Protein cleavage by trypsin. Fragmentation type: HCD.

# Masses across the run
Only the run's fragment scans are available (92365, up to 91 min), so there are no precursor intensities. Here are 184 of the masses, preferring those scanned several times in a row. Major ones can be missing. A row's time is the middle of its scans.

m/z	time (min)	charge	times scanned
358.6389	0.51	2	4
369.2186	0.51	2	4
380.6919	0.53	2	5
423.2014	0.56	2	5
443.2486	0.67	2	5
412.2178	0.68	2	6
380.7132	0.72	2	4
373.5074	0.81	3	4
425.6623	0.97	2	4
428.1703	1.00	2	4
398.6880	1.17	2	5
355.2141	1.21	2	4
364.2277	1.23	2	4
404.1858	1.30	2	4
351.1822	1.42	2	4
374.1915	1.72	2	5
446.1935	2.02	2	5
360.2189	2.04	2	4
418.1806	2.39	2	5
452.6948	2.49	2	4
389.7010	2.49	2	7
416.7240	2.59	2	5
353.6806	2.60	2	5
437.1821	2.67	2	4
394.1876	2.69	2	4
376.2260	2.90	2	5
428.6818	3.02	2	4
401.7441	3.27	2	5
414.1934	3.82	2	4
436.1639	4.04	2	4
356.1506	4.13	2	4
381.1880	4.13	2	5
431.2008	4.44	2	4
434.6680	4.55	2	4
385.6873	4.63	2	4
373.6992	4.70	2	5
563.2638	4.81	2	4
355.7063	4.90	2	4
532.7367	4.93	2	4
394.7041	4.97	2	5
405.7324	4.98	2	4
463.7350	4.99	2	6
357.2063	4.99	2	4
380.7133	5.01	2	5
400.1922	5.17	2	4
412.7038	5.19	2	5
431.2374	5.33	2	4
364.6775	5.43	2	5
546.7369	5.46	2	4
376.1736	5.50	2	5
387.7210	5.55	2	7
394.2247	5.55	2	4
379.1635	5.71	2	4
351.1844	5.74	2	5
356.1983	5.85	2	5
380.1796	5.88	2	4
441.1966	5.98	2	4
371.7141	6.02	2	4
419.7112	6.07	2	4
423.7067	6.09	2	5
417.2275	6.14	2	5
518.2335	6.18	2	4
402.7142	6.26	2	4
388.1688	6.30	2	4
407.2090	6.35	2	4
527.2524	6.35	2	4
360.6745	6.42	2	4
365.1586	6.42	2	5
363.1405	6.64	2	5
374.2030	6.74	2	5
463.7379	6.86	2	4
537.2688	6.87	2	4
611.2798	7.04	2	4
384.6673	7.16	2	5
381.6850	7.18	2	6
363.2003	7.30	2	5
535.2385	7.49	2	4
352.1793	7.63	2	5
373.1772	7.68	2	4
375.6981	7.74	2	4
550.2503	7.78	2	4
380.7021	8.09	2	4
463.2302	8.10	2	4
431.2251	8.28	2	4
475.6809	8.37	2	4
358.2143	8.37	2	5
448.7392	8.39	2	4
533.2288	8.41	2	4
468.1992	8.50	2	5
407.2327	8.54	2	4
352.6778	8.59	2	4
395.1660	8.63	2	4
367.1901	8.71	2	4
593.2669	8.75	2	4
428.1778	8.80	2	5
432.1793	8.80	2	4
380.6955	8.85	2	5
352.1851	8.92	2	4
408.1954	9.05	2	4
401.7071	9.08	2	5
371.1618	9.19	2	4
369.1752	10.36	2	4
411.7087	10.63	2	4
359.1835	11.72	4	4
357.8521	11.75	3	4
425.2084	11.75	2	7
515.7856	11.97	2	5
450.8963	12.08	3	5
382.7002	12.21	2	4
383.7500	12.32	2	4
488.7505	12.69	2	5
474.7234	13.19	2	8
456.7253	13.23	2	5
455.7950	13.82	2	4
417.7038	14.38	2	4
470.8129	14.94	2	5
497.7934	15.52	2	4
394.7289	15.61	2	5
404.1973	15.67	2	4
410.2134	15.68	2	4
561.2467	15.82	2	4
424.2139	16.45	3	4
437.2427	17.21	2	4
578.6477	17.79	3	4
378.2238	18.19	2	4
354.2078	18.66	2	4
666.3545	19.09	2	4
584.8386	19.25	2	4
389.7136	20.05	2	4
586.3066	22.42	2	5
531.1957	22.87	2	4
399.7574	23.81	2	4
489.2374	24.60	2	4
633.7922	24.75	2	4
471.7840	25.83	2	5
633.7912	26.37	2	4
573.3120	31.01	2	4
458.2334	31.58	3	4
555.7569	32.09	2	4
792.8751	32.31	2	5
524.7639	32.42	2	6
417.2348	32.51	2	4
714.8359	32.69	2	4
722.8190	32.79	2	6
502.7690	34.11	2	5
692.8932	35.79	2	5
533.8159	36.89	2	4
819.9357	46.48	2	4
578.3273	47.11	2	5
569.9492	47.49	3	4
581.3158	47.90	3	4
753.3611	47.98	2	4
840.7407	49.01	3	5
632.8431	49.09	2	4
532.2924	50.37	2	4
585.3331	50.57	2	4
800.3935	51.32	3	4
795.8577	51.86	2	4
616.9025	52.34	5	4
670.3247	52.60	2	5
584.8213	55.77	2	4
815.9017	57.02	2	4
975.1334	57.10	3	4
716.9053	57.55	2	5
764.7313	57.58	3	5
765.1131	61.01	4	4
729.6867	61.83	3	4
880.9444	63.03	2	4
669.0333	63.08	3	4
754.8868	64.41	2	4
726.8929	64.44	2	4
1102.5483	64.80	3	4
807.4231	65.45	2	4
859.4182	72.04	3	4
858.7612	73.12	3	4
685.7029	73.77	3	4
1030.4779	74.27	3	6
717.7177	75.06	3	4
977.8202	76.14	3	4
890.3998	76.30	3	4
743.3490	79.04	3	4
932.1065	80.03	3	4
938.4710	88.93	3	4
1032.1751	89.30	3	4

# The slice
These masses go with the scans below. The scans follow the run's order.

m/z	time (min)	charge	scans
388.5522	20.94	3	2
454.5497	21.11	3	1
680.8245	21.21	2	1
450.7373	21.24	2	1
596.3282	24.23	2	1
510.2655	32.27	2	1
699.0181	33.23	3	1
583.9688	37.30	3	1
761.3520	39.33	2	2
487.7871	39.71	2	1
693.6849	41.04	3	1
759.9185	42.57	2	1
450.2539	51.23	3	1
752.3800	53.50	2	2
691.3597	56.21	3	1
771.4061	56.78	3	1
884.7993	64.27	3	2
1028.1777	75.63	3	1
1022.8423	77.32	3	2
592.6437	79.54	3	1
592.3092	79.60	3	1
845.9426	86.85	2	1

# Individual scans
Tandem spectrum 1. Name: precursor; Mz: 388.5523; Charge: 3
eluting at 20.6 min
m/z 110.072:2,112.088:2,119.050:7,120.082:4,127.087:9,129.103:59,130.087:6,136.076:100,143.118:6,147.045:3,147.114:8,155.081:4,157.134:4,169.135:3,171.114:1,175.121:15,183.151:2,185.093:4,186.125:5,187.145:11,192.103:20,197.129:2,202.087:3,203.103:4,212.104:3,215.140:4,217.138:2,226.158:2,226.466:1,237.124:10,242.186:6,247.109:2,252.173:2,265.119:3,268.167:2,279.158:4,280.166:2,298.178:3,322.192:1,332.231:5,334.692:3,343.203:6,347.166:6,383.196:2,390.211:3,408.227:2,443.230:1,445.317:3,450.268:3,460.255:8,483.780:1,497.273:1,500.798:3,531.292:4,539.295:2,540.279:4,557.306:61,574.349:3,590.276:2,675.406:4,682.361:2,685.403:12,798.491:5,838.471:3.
Proposed sequence: YTTLKPLGDR (prob. 99%)
Peaks accounted for: 175.12 -> y1, 347.17 -> y3, 460.26 -> y4, 557.31 -> y5, 279.16 -> y5++, 685.40 -> y6, 343.20 -> y6++, 798.49 -> y7, 450.27 -> y8++, 500.80 -> y9++, 265.12 -> b2, 443.23 -> y4-NH3, 539.30 -> y5-H2O, 540.28 -> y5-NH3, 334.69 -> y6-NH3++, 247.11 -> b2-H2O, 237.12 -> a2, 143.12 -> internal LG-CO, 171.11 -> internal LG, 185.09 -> internal TT-H2O, 187.15 -> internal TL-CO, 197.13 -> internal TL-H2O, 203.10 -> internal TT, 215.14 -> internal TL, 226.16 -> internal KP, 242.19 -> internal LK, 268.17 -> internal PLG, 383.20 -> internal PLGD, 112.09 -> immonium R-NH3, 136.08 -> immonium Y

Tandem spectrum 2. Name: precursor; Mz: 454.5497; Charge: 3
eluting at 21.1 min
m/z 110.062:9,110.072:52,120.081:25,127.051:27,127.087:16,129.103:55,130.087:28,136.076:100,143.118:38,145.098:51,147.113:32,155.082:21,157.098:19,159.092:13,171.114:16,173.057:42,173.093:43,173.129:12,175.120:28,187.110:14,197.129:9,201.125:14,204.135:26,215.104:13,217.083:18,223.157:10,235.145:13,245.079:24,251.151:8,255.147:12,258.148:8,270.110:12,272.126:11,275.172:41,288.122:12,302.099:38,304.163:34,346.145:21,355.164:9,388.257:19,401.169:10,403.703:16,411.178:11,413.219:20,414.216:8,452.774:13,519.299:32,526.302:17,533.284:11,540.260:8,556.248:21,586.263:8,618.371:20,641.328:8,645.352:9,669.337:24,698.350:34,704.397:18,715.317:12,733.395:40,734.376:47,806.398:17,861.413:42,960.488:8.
Proposed sequence: VGDEVYGDIHEK picked at isotope +1 (prob. 99%)
Peaks accounted for: 147.11 -> y1, 413.22 -> y3, 526.30 -> y4, 641.33 -> y5, 698.35 -> y6, 861.41 -> y7, 960.49 -> y8, 157.10 -> b2, 272.13 -> b3, 401.17 -> b4, 130.09 -> y1-NH3, 258.15 -> y2-H2O, 129.10 -> a2, 302.10 -> internal GDE, 110.07 -> immonium H, 136.08 -> immonium Y

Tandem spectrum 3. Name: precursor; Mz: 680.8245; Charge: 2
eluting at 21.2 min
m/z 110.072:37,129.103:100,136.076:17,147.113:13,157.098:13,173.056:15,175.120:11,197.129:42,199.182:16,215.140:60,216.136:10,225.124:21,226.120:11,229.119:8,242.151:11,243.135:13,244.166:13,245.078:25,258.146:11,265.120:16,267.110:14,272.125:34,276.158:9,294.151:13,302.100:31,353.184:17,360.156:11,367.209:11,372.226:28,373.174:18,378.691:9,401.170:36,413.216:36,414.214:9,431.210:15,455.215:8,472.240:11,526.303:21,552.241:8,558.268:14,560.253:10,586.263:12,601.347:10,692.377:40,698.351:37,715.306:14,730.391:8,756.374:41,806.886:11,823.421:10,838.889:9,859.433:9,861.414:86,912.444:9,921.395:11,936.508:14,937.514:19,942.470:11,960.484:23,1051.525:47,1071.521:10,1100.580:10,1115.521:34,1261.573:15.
Proposed sequence: VGDEVYGDIHEK (prob. 99%)
Peaks accounted for: 147.11 -> y1, 276.16 -> y2, 413.22 -> y3, 526.30 -> y4, 698.35 -> y6, 861.41 -> y7, 431.21 -> y7++, 960.48 -> y8, 1261.57 -> y11, 157.10 -> b2, 272.13 -> b3, 401.17 -> b4, 258.15 -> y2-H2O, 942.47 -> y8-H2O, 1071.52 -> y9-H2O, 129.10 -> a2, 373.17 -> a4, 302.10 -> internal GDE, 110.07 -> immonium H, 136.08 -> immonium Y

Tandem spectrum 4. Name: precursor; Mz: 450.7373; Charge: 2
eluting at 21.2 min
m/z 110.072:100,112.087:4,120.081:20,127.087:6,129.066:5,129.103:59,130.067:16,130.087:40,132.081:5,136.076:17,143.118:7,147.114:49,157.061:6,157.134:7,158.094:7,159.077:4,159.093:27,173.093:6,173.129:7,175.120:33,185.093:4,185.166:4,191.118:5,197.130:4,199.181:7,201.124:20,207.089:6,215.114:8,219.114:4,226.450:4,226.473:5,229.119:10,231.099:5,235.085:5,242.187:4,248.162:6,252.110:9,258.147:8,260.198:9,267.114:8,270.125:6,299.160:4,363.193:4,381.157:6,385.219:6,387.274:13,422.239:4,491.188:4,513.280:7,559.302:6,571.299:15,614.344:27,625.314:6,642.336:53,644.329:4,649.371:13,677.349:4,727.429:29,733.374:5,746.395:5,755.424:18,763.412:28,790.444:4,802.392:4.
Proposed sequence: HNFDVLR (prob. 60%)
Peaks accounted for: 175.12 -> y1, 387.27 -> y3, 649.37 -> y5, 763.41 -> y6, 252.11 -> b2, 158.09 -> y1-NH3, 235.09 -> b2-NH3, 110.07 -> immonium H, 112.09 -> immonium R-NH3, 120.08 -> immonium F

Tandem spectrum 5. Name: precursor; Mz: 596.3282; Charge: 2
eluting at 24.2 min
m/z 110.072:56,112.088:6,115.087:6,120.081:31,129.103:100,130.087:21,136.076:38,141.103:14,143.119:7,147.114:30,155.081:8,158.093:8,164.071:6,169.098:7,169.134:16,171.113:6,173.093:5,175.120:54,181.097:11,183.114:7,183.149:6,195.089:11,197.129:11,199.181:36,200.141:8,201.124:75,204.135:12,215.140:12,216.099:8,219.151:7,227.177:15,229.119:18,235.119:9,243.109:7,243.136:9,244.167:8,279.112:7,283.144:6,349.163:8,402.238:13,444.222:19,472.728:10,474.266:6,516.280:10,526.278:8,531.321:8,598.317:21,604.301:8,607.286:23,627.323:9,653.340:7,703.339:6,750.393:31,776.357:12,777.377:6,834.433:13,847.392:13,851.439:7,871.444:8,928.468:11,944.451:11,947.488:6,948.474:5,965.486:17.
Proposed sequence: LLNTPHNPTGK (prob. 99%)
Peaks accounted for: 147.11 -> y1, 204.14 -> y2, 402.24 -> y4, 516.28 -> y5, 653.34 -> y6, 750.39 -> y7, 851.44 -> y8, 965.49 -> y9, 227.18 -> b2, 129.10 -> y1-H2O, 130.09 -> y1-NH3, 199.18 -> a2, 349.16 -> internal PHN, 110.07 -> immonium H

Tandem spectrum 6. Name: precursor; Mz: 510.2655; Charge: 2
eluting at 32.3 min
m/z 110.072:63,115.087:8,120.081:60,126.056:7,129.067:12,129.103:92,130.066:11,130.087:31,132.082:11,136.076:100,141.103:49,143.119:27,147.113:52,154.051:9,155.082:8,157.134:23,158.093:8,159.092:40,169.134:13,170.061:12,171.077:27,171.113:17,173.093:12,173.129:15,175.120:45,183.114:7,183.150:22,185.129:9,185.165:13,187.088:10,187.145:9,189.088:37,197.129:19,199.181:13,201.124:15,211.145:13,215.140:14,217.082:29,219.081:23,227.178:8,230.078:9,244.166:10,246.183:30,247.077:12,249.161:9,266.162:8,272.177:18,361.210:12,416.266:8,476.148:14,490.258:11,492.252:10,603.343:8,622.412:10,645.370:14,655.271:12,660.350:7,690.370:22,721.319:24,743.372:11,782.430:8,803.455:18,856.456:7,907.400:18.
Proposed sequence: SELSLEDVK (prob. 99%)
Peaks accounted for: 147.11 -> y1, 246.18 -> y2, 361.21 -> y3, 490.26 -> y4, 603.34 -> y5, 690.37 -> y6, 803.46 -> y7, 217.08 -> b2, 129.10 -> y1-H2O, 130.09 -> y1-NH3, 189.09 -> a2

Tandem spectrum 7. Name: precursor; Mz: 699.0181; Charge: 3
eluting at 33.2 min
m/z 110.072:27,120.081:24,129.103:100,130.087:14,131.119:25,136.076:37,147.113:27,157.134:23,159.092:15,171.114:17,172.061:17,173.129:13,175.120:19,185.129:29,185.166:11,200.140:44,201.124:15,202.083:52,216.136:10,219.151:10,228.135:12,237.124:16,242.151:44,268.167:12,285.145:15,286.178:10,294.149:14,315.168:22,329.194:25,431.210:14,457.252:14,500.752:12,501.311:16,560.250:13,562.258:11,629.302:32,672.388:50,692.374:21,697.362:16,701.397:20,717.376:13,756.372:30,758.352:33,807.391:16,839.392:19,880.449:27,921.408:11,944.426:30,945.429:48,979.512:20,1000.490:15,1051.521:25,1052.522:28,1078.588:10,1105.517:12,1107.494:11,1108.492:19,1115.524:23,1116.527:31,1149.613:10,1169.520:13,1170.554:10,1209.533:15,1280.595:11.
Proposed sequence: SNLLEM(+15.99)NQAVVYSEPEKK (prob. 99%)
Peaks accounted for: 147.11 -> y1, 501.31 -> y4, 717.38 -> y6, 880.45 -> y7, 979.51 -> y8, 1078.59 -> y9, 1149.61 -> y10, 202.08 -> b2, 315.17 -> b3, 1116.53 -> b10, 129.10 -> y1-H2O, 130.09 -> y1-NH3, 242.15 -> y4-H2O++, 136.08 -> immonium Y

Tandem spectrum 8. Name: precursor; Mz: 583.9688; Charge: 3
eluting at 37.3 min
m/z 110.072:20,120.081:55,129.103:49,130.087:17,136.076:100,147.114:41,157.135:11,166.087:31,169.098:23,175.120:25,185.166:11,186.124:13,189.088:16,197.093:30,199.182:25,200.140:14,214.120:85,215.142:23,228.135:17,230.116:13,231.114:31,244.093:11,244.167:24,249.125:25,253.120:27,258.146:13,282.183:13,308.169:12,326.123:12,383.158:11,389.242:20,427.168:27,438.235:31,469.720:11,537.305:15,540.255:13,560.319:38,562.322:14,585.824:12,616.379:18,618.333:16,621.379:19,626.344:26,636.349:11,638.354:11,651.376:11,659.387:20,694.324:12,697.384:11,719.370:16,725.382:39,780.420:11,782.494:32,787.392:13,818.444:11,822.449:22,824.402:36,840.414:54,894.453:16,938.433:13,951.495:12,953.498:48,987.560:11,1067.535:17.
Proposed sequence: HAVLQSYEYVSQGLR (prob. 95%)
Peaks accounted for: 175.12 -> y1, 560.32 -> y5, 659.39 -> y6, 822.45 -> y7, 951.50 -> y8, 636.35 -> b6, 618.33 -> b6-H2O, 110.07 -> immonium H, 136.08 -> immonium Y

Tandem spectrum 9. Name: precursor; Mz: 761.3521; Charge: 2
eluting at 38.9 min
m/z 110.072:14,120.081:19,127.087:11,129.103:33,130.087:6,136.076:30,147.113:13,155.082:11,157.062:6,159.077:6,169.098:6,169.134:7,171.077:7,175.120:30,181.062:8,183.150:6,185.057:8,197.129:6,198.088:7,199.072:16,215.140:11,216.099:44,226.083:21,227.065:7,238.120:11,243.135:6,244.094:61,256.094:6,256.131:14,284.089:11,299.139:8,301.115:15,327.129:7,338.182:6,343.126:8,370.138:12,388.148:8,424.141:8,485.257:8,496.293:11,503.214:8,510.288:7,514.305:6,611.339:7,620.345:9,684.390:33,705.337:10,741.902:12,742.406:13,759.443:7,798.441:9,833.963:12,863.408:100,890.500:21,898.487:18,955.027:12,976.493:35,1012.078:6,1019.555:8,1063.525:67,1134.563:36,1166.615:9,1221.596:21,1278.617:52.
Proposed sequence: NEGSASITGGYFYR (prob. 99%)
Peaks accounted for: 175.12 -> y1, 338.18 -> y2, 485.26 -> y3, 705.34 -> y5, 863.41 -> y7, 976.49 -> y8, 1063.53 -> y9, 1134.56 -> y10, 1221.60 -> y11, 1278.62 -> y12, 244.09 -> b2, 301.12 -> b3, 388.15 -> b4, 226.08 -> b2-H2O, 227.07 -> b2-NH3, 284.09 -> b3-NH3, 370.14 -> b4-H2O, 216.10 -> a2, 159.08 -> internal SA, 197.13 -> internal IT-H2O, 215.14 -> internal IT, 120.08 -> immonium F, 136.08 -> immonium Y

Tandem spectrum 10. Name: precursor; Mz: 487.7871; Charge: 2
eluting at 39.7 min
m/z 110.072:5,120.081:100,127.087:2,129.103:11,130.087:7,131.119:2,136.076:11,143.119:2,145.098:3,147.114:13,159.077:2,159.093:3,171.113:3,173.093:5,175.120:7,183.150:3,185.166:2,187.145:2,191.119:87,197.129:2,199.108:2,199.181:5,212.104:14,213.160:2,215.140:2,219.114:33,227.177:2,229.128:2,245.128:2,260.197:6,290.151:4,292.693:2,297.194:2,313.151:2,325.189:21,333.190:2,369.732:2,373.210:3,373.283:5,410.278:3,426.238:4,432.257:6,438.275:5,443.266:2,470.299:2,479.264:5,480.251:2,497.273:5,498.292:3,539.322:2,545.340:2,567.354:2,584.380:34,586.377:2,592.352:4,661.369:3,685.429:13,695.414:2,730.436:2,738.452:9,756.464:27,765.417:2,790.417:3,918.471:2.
Proposed sequence: AFATPNLLK (prob. 99%)
Peaks accounted for: 147.11 -> y1, 260.20 -> y2, 373.28 -> y3, 584.38 -> y5, 292.69 -> y5++, 685.43 -> y6, 756.46 -> y7, 219.11 -> b2, 290.15 -> b3, 129.10 -> y1-H2O, 130.09 -> y1-NH3, 470.30 -> y4-NH3, 567.35 -> y5-NH3, 738.45 -> y7-H2O, 369.73 -> y7-H2O++, 443.27 -> y8-H2O++, 191.12 -> a2, 145.10 -> internal AT-CO, 171.11 -> internal TP-CO, 173.09 -> internal AT, 199.11 -> internal TP, 199.18 -> internal LL-CO, 212.10 -> internal PN, 227.18 -> internal LL, 313.15 -> internal TPN, 325.19 -> internal PNL, 426.24 -> internal TPNL, 438.28 -> internal PNLL, 120.08 -> immonium F

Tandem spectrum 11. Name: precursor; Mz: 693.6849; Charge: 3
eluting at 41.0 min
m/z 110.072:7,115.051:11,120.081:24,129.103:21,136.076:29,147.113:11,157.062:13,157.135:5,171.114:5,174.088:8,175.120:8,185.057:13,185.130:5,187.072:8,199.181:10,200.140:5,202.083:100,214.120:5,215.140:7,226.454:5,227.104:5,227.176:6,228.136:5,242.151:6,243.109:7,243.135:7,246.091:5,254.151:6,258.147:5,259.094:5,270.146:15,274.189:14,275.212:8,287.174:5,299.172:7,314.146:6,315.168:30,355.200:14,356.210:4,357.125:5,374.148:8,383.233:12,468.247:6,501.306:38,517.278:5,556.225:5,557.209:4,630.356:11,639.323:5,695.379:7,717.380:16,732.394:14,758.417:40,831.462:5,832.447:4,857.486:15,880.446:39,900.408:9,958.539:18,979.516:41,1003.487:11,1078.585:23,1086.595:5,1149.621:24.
Relative to scan 7, this peptide measures about 16.00 Da lighter. Recurring here: that scan's b3, y1, y4, y6, y7, y8, y9 and y10.
Proposed sequence: SNLLEMNQAVVYSEPEKK (prob. 99%)
Peaks accounted for: 147.11 -> y1, 275.21 -> y2, 501.31 -> y4, 717.38 -> y6, 880.45 -> y7, 979.52 -> y8, 1078.59 -> y9, 1149.62 -> y10, 202.08 -> b2, 315.17 -> b3, 129.10 -> y1-H2O, 242.15 -> y4-H2O++, 185.06 -> b2-NH3, 174.09 -> a2, 287.17 -> a3, 171.11 -> internal AV, 199.18 -> internal LL-CO, 200.14 -> internal NL-CO, 215.14 -> internal LE-CO, 227.10 -> internal EP, 227.18 -> internal LL, 228.14 -> internal NL, 243.11 -> internal NQ, 243.14 -> internal LE, 246.09 -> internal MN, 258.15 -> internal EK, 299.17 -> internal QAV, 314.15 -> internal NQA, 355.20 -> internal PEK, 136.08 -> immonium Y
Probable co-eluting peptide: EGLQTVGALQDVR, 2+, precursor 693.37. Ions: 175.12 -> y1, 187.07 -> b2, 274.19 -> y2, 517.28 -> y4, 630.36 -> y5, 758.42 -> y7, 857.49 -> y8, 958.54 -> y9, 1086.60 -> y10

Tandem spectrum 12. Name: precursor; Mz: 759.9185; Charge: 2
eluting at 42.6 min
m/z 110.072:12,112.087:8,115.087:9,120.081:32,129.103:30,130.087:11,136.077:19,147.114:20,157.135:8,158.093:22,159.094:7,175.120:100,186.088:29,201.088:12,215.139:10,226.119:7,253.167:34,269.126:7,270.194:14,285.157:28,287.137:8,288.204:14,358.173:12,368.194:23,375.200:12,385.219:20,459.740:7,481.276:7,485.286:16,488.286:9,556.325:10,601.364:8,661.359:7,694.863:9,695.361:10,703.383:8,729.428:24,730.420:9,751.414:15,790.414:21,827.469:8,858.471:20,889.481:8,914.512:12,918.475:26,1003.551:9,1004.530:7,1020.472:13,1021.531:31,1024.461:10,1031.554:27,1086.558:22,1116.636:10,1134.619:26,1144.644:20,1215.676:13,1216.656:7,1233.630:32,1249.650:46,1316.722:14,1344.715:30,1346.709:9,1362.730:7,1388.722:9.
Proposed sequence: IRDLYEQIIAER (prob. 99%)
Peaks accounted for: 175.12 -> y1, 375.20 -> y3, 488.29 -> y4, 601.36 -> y5, 729.43 -> y6, 858.47 -> y7, 1021.53 -> y8, 1134.62 -> y9, 1249.65 -> y10, 703.38 -> y11++, 270.19 -> b2, 385.22 -> b3, 661.36 -> b5, 790.41 -> b6, 918.48 -> b7, 459.74 -> b7++, 1031.55 -> b8, 1144.64 -> b9, 1215.68 -> b10, 1344.72 -> b11, 158.09 -> y1-NH3, 287.14 -> y2-NH3, 358.17 -> y3-NH3, 1388.72 -> y11-NH3, 694.86 -> y11-NH3++, 253.17 -> b2-NH3, 368.19 -> b3-NH3, 481.28 -> b4-NH3, 1316.72 -> a11, 751.41 -> prec-NH3++, 201.09 -> internal AE, 112.09 -> immonium R-NH3, 136.08 -> immonium Y, 695.36 -> y11-NH3++ isotope
Probable co-eluting peptide: NAVFGDSSALAPGGVR, 2+, precursor 759.39. Ions: 186.09 -> b2, 285.16 -> b3, 485.29 -> y5, 556.33 -> y6, 914.51 -> y10, 1086.56 -> y12, 1233.63 -> y13

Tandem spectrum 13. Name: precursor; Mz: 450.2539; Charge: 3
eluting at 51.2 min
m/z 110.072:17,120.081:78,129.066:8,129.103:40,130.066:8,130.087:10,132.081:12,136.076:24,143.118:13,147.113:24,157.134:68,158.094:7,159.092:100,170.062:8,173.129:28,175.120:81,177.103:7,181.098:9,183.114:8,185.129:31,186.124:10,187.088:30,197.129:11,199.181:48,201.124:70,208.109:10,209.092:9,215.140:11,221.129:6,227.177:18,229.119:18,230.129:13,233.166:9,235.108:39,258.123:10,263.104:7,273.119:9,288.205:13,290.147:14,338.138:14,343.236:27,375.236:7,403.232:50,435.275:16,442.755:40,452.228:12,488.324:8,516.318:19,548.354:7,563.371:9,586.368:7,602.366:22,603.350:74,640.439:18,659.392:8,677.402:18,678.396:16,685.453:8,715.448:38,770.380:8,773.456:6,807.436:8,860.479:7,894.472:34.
Proposed sequence: ILDISEDFLKR (prob. 98%)
Peaks accounted for: 175.12 -> y1, 563.37 -> y4, 678.40 -> y5, 807.44 -> y6, 894.47 -> y7, 227.18 -> b2, 158.09 -> y1-NH3, 199.18 -> a2, 120.08 -> immonium F

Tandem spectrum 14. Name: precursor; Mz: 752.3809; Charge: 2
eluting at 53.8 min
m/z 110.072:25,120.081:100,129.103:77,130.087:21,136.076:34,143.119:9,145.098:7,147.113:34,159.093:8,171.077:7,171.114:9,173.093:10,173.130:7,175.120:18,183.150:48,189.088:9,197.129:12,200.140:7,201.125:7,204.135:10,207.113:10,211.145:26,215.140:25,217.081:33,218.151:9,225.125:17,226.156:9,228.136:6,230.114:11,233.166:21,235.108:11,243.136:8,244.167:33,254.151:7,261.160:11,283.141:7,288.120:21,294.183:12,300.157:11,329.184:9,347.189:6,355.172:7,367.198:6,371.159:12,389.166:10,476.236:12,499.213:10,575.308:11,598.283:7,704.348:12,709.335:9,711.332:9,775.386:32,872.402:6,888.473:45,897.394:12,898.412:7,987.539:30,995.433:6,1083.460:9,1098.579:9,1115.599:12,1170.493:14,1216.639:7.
Proposed sequence: TDATQVLAEVEEAK (prob. 99%)
Peaks accounted for: 147.11 -> y1, 218.15 -> y2, 347.19 -> y3, 476.24 -> y4, 575.31 -> y5, 704.35 -> y6, 775.39 -> y7, 888.47 -> y8, 987.54 -> y9, 1115.60 -> y10, 1216.64 -> y11, 217.08 -> b2, 288.12 -> b3, 389.17 -> b4, 129.10 -> y1-H2O, 130.09 -> y1-NH3, 200.14 -> y2-H2O, 201.13 -> y2-NH3, 329.18 -> y3-H2O, 1098.58 -> y10-NH3, 371.16 -> b4-H2O, 499.21 -> b5-H2O, 598.28 -> b6-H2O, 189.09 -> a2, 300.16 -> internal AEV

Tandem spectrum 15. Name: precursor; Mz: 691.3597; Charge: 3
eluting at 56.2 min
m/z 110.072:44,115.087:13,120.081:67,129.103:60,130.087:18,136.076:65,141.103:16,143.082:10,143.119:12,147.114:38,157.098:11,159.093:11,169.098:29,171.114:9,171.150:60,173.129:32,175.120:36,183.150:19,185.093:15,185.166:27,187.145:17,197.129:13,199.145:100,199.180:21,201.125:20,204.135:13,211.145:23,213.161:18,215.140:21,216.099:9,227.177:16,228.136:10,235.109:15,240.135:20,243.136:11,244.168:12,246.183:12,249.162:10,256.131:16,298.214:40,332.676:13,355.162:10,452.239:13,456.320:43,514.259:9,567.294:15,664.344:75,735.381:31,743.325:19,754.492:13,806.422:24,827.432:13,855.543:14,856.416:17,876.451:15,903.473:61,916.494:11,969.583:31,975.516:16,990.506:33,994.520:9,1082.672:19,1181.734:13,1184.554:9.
Proposed sequence: AALEENDILISPAAPSAAYR (prob. 99%)
Peaks accounted for: 175.12 -> y1, 567.29 -> y5, 664.34 -> y6, 332.68 -> y6++, 735.38 -> y7, 806.42 -> y8, 903.47 -> y9, 452.24 -> y9++, 990.51 -> y10, 143.08 -> b2, 514.26 -> b5, 743.33 -> b7, 856.42 -> b8, 115.09 -> a2, 240.14 -> internal PAA, 256.13 -> internal SPA, 136.08 -> immonium Y

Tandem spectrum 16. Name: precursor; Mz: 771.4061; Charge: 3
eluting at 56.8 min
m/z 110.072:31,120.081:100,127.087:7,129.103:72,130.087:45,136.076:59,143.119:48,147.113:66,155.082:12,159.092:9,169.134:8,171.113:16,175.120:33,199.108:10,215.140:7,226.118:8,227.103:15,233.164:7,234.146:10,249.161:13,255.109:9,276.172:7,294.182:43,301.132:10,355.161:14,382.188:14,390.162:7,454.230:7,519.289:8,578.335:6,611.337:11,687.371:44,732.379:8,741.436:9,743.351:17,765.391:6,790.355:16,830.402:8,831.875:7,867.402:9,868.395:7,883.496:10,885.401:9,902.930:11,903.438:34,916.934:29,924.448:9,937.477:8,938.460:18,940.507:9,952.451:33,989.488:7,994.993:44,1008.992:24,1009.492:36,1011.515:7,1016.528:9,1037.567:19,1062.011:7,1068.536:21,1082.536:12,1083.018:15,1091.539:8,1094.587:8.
Proposed sequence: YHNVEFLITTGPGPVPQLDSK (prob. 99%)
Peaks accounted for: 147.11 -> y1, 234.15 -> y2, 687.37 -> y6, 883.50 -> y8, 940.51 -> y9, 1037.57 -> y10, 519.29 -> y10++, 1094.59 -> y11, 301.13 -> b2, 790.36 -> b6, 903.44 -> b7, 1016.53 -> b8, 129.10 -> y1-H2O, 130.09 -> y1-NH3, 294.18 -> internal PVP, 454.23 -> internal PQLD, 110.07 -> immonium H, 120.08 -> immonium F, 136.08 -> immonium Y

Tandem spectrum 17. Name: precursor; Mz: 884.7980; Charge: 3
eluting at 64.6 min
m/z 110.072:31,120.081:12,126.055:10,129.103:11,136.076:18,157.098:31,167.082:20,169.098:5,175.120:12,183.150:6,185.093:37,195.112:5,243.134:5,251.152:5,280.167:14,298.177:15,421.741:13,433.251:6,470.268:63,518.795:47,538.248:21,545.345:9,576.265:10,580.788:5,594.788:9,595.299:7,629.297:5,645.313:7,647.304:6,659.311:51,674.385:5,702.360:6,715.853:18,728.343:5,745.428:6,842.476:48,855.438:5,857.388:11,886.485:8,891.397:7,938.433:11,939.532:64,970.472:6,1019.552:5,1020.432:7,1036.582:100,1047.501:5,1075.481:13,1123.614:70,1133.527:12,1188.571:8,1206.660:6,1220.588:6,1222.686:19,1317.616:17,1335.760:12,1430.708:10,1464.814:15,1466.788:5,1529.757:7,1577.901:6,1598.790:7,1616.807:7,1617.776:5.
Proposed sequence: PSLYDAYQHIELVSPPPAEAVISR (prob. 99%)
Peaks accounted for: 175.12 -> y1, 545.35 -> y5, 674.39 -> y6, 745.43 -> y7, 842.48 -> y8, 421.74 -> y8++, 939.53 -> y9, 470.27 -> y9++, 1036.58 -> y10, 518.80 -> y10++, 1123.61 -> y11, 1222.69 -> y12, 1335.76 -> y13, 1464.81 -> y14, 1577.90 -> y15, 185.09 -> b2, 298.18 -> b3, 576.27 -> b5, 647.30 -> b6, 938.43 -> b8, 1075.48 -> b9, 538.25 -> b9++, 1188.57 -> b10, 594.79 -> b10++, 1317.62 -> b11, 659.31 -> b11++, 1430.71 -> b12, 715.85 -> b12++, 1529.76 -> b13, 1616.81 -> b14, 1019.55 -> y10-NH3, 167.08 -> b2-H2O, 280.17 -> b3-H2O, 629.30 -> b6-H2O, 1598.79 -> b14-H2O, 157.10 -> a2, 1047.50 -> a9, 169.10 -> internal PA, 195.11 -> internal PP, 243.13 -> internal IE, 251.15 -> internal HI, 110.07 -> immonium H, 136.08 -> immonium Y

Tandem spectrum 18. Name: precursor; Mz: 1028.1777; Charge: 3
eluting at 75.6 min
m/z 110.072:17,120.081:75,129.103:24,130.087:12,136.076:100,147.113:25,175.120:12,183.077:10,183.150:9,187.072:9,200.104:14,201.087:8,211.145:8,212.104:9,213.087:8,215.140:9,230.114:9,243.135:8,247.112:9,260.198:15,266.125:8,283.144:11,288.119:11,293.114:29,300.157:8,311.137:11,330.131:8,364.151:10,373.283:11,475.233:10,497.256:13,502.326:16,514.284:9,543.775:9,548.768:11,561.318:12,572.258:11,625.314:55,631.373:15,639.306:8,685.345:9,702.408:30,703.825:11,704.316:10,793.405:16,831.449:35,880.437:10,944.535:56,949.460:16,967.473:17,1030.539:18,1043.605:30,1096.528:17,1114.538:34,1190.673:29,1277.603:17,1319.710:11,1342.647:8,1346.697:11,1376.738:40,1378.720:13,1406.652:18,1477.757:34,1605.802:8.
Proposed sequence: VM(+15.99)IHQPASSFYEAQTGEFVLEAEELLK (prob. 99%)
Peaks accounted for: 147.11 -> y1, 260.20 -> y2, 373.28 -> y3, 502.33 -> y4, 631.37 -> y5, 702.41 -> y6, 831.45 -> y7, 944.54 -> y8, 1043.61 -> y9, 1190.67 -> y10, 1319.71 -> y11, 1376.74 -> y12, 247.11 -> b2, 497.26 -> b4, 625.31 -> b5, 793.41 -> b7, 880.44 -> b8, 967.47 -> b9, 1114.54 -> b10, 1277.60 -> b11, 639.31 -> b11++, 1406.65 -> b12, 703.83 -> b12++, 129.10 -> y1-H2O, 130.09 -> y1-NH3, 561.32 -> b5-CH4SO, 949.46 -> b9-H2O, 475.23 -> b9-H2O++, 1096.53 -> b10-H2O, 548.77 -> b10-H2O++, 1342.65 -> b12-CH4SO, 183.08 -> internal EA-H2O, 187.07 -> internal GE, 200.10 -> internal AQ, 201.09 -> internal EA, 212.10 -> internal QT-H2O, 215.14 -> internal LE-CO, 230.11 -> internal QT, 243.14 -> internal LE, 266.13 -> internal HQ, 288.12 -> internal TGE, 293.11 -> internal YE, 330.13 -> internal EAE, 364.15 -> internal YEA, 110.07 -> immonium H, 120.08 -> immonium F, 136.08 -> immonium Y

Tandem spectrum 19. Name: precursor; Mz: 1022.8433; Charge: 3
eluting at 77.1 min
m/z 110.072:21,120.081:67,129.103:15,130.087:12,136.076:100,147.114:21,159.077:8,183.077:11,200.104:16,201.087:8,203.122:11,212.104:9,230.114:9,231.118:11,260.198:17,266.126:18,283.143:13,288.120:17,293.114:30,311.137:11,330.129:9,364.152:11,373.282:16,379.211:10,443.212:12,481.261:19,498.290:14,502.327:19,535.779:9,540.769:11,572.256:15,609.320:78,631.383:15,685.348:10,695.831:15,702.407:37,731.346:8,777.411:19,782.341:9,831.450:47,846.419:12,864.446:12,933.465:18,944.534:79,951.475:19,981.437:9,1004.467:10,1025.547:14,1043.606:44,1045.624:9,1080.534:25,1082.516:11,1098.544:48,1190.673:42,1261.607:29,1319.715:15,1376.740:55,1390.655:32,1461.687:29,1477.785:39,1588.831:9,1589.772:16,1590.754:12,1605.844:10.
Compared with scan 18, this peptide measures about 16.00 Da lighter. The peaks in common include that scan's y4, y6, y7, y8, y9, y10, y11 and y12. Shifted by that mass: that scan's b4 to 481.26, b5 to 609.32, b7 to 777.41, b8 to 864.45, b9 to 951.48.
Proposed sequence: VMIHQPASSFYEAQTGEFVLEAEELLK (prob. 99%)
Peaks accounted for: 147.11 -> y1, 260.20 -> y2, 373.28 -> y3, 502.33 -> y4, 702.41 -> y6, 831.45 -> y7, 944.53 -> y8, 1043.61 -> y9, 1190.67 -> y10, 1319.72 -> y11, 1376.74 -> y12, 1477.79 -> y13, 1605.84 -> y14, 231.12 -> b2, 481.26 -> b4, 609.32 -> b5, 777.41 -> b7, 864.45 -> b8, 951.48 -> b9, 1098.54 -> b10, 1261.61 -> b11, 1390.66 -> b12, 695.83 -> b12++, 1461.69 -> b13, 731.35 -> b13++, 129.10 -> y1-H2O, 130.09 -> y1-NH3, 1588.83 -> y14-NH3, 933.47 -> b9-H2O, 1080.53 -> b10-H2O, 540.77 -> b10-H2O++, 203.12 -> a2, 159.08 -> internal AS, 183.08 -> internal EA-H2O, 200.10 -> internal AQ, 201.09 -> internal EA, 212.10 -> internal QT-H2O, 230.11 -> internal QT, 266.13 -> internal HQ, 288.12 -> internal TGE, 293.11 -> internal YE, 330.13 -> internal EAE, 364.15 -> internal YEA, 379.21 -> internal IHQ, 443.21 -> internal LEAE, 110.07 -> immonium H, 120.08 -> immonium F, 136.08 -> immonium Y

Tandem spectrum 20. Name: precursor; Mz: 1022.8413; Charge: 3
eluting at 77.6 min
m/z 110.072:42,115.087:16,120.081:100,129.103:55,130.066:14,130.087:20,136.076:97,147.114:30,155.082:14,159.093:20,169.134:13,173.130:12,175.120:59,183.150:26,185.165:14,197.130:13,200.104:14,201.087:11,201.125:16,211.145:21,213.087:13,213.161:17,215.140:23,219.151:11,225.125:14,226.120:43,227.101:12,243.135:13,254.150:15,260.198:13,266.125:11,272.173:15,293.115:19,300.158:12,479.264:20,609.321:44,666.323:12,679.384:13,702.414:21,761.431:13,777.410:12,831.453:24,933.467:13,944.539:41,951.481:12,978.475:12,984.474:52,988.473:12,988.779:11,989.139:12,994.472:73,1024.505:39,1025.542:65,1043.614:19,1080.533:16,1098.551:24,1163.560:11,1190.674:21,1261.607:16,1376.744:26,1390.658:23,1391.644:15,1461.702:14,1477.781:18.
Same precursor as scan 19. The peaks in common include scan 19's y2, y6, y7, y8, y9, y10, y12 and y13.
Proposed sequence: VMIHQPASSFYEAQTGEFVLEAEELLK (prob. 99%)
Peaks accounted for: 147.11 -> y1, 260.20 -> y2, 702.41 -> y6, 831.45 -> y7, 944.54 -> y8, 1043.61 -> y9, 1190.67 -> y10, 1376.74 -> y12, 1477.78 -> y13, 609.32 -> b5, 777.41 -> b7, 951.48 -> b9, 1098.55 -> b10, 1261.61 -> b11, 1390.66 -> b12, 1461.70 -> b13, 129.10 -> y1-H2O, 130.09 -> y1-NH3, 933.47 -> b9-H2O, 1080.53 -> b10-H2O, 185.17 -> internal VL-CO, 200.10 -> internal AQ, 201.09 -> internal EA, 213.16 -> internal VL, 215.14 -> internal LE-CO, 225.13 -> internal LE-H2O, 226.12 -> internal QP, 243.14 -> internal LE, 266.13 -> internal HQ, 293.12 -> internal YE, 110.07 -> immonium H, 120.08 -> immonium F, 136.08 -> immonium Y

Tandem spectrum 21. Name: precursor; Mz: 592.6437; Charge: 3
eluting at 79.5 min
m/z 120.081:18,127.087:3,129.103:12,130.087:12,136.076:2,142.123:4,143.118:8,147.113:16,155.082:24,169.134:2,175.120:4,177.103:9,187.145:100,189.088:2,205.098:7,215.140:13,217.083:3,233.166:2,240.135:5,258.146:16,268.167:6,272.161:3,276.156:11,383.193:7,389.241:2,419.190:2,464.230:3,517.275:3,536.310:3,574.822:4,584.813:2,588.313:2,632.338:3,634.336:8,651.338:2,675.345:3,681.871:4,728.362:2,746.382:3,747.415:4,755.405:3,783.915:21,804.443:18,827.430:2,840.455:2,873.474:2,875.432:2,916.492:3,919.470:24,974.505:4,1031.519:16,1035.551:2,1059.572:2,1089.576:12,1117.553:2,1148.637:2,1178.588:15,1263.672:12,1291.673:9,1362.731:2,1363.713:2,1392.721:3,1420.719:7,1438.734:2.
Proposed sequence: SEVSSLIAELASAAAAER picked at isotope +1 (prob. 80%); alternatively KFVAEGGGNGIAISNGER (prob. 5%)
The fragments do not clearly separate these candidates.
Peaks accounted for (top candidate): 175.12 -> y1, 517.28 -> y5, 588.31 -> y6, 675.35 -> y7, 746.38 -> y8, 217.08 -> b2, 189.09 -> a2

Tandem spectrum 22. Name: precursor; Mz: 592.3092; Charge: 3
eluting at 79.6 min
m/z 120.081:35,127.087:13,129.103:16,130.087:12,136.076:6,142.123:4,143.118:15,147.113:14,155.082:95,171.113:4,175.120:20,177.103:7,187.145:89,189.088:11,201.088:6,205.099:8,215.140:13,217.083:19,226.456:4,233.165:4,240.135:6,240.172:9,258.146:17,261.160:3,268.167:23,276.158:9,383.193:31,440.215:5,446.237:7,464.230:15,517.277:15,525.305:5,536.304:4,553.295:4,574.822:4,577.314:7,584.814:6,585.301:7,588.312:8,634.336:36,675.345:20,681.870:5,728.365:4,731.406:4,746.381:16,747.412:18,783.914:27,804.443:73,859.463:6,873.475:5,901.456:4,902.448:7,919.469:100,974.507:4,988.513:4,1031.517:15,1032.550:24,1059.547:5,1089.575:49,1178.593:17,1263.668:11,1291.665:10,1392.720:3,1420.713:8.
Proposed sequence: SEVSSLIAELASAAAAER (prob. 90%)
Peaks accounted for: 175.12 -> y1, 446.24 -> y4, 517.28 -> y5, 588.31 -> y6, 675.35 -> y7, 746.38 -> y8, 859.46 -> y9, 988.51 -> y10, 1059.55 -> y11, 217.08 -> b2, 728.37 -> y8-H2O, 189.09 -> a2

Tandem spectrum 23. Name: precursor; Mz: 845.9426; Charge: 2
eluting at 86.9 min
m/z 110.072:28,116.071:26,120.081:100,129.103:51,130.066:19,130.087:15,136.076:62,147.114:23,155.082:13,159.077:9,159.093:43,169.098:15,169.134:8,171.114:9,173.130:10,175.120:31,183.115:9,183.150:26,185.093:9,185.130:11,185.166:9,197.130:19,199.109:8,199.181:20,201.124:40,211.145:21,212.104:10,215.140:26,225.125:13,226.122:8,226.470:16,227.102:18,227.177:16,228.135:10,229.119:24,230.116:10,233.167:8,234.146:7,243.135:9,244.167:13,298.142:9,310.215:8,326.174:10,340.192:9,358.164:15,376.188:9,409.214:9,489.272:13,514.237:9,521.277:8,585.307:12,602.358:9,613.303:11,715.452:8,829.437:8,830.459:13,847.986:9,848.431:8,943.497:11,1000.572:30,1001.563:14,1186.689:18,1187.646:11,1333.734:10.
Proposed sequence: DIEFWGIDLQSIVR (prob. 80%)
Peaks accounted for: 175.12 -> y1, 602.36 -> y5, 715.45 -> y6, 830.46 -> y7, 1000.57 -> y9, 1333.73 -> y11, 229.12 -> b2, 358.16 -> b3, 201.12 -> a2, 120.08 -> immonium F, 159.09 -> immonium W

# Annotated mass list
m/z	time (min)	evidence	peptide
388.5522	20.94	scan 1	YTTLKPLGDR
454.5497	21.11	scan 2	VGDEVYGDIHEK picked at isotope +1
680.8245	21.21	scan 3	VGDEVYGDIHEK
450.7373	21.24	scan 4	HNFDVLR (uncertain)
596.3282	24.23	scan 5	LLNTPHNPTGK
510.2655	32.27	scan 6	SELSLEDVK
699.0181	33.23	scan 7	SNLLEM(+15.99)NQAVVYSEPEKK
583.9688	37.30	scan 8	HAVLQSYEYVSQGLR
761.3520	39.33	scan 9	NEGSASITGGYFYR
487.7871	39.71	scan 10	AFATPNLLK
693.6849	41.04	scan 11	SNLLEMNQAVVYSEPEKK
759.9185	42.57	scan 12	IRDLYEQIIAER
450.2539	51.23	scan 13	ILDISEDFLKR
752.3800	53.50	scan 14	TDATQVLAEVEEAK
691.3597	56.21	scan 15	AALEENDILISPAAPSAAYR
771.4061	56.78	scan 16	YHNVEFLITTGPGPVPQLDSK
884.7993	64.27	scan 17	PSLYDAYQHIELVSPPPAEAVISR
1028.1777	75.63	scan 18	VM(+15.99)IHQPASSFYEAQTGEFVLEAEELLK
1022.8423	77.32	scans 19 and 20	VMIHQPASSFYEAQTGEFVLEAEELLK
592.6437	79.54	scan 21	SEVSSLIAELASAAAAER picked at isotope +1 (uncertain)
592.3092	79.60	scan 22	SEVSSLIAELASAAAAER
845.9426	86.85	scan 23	DIEFWGIDLQSIVR (uncertain)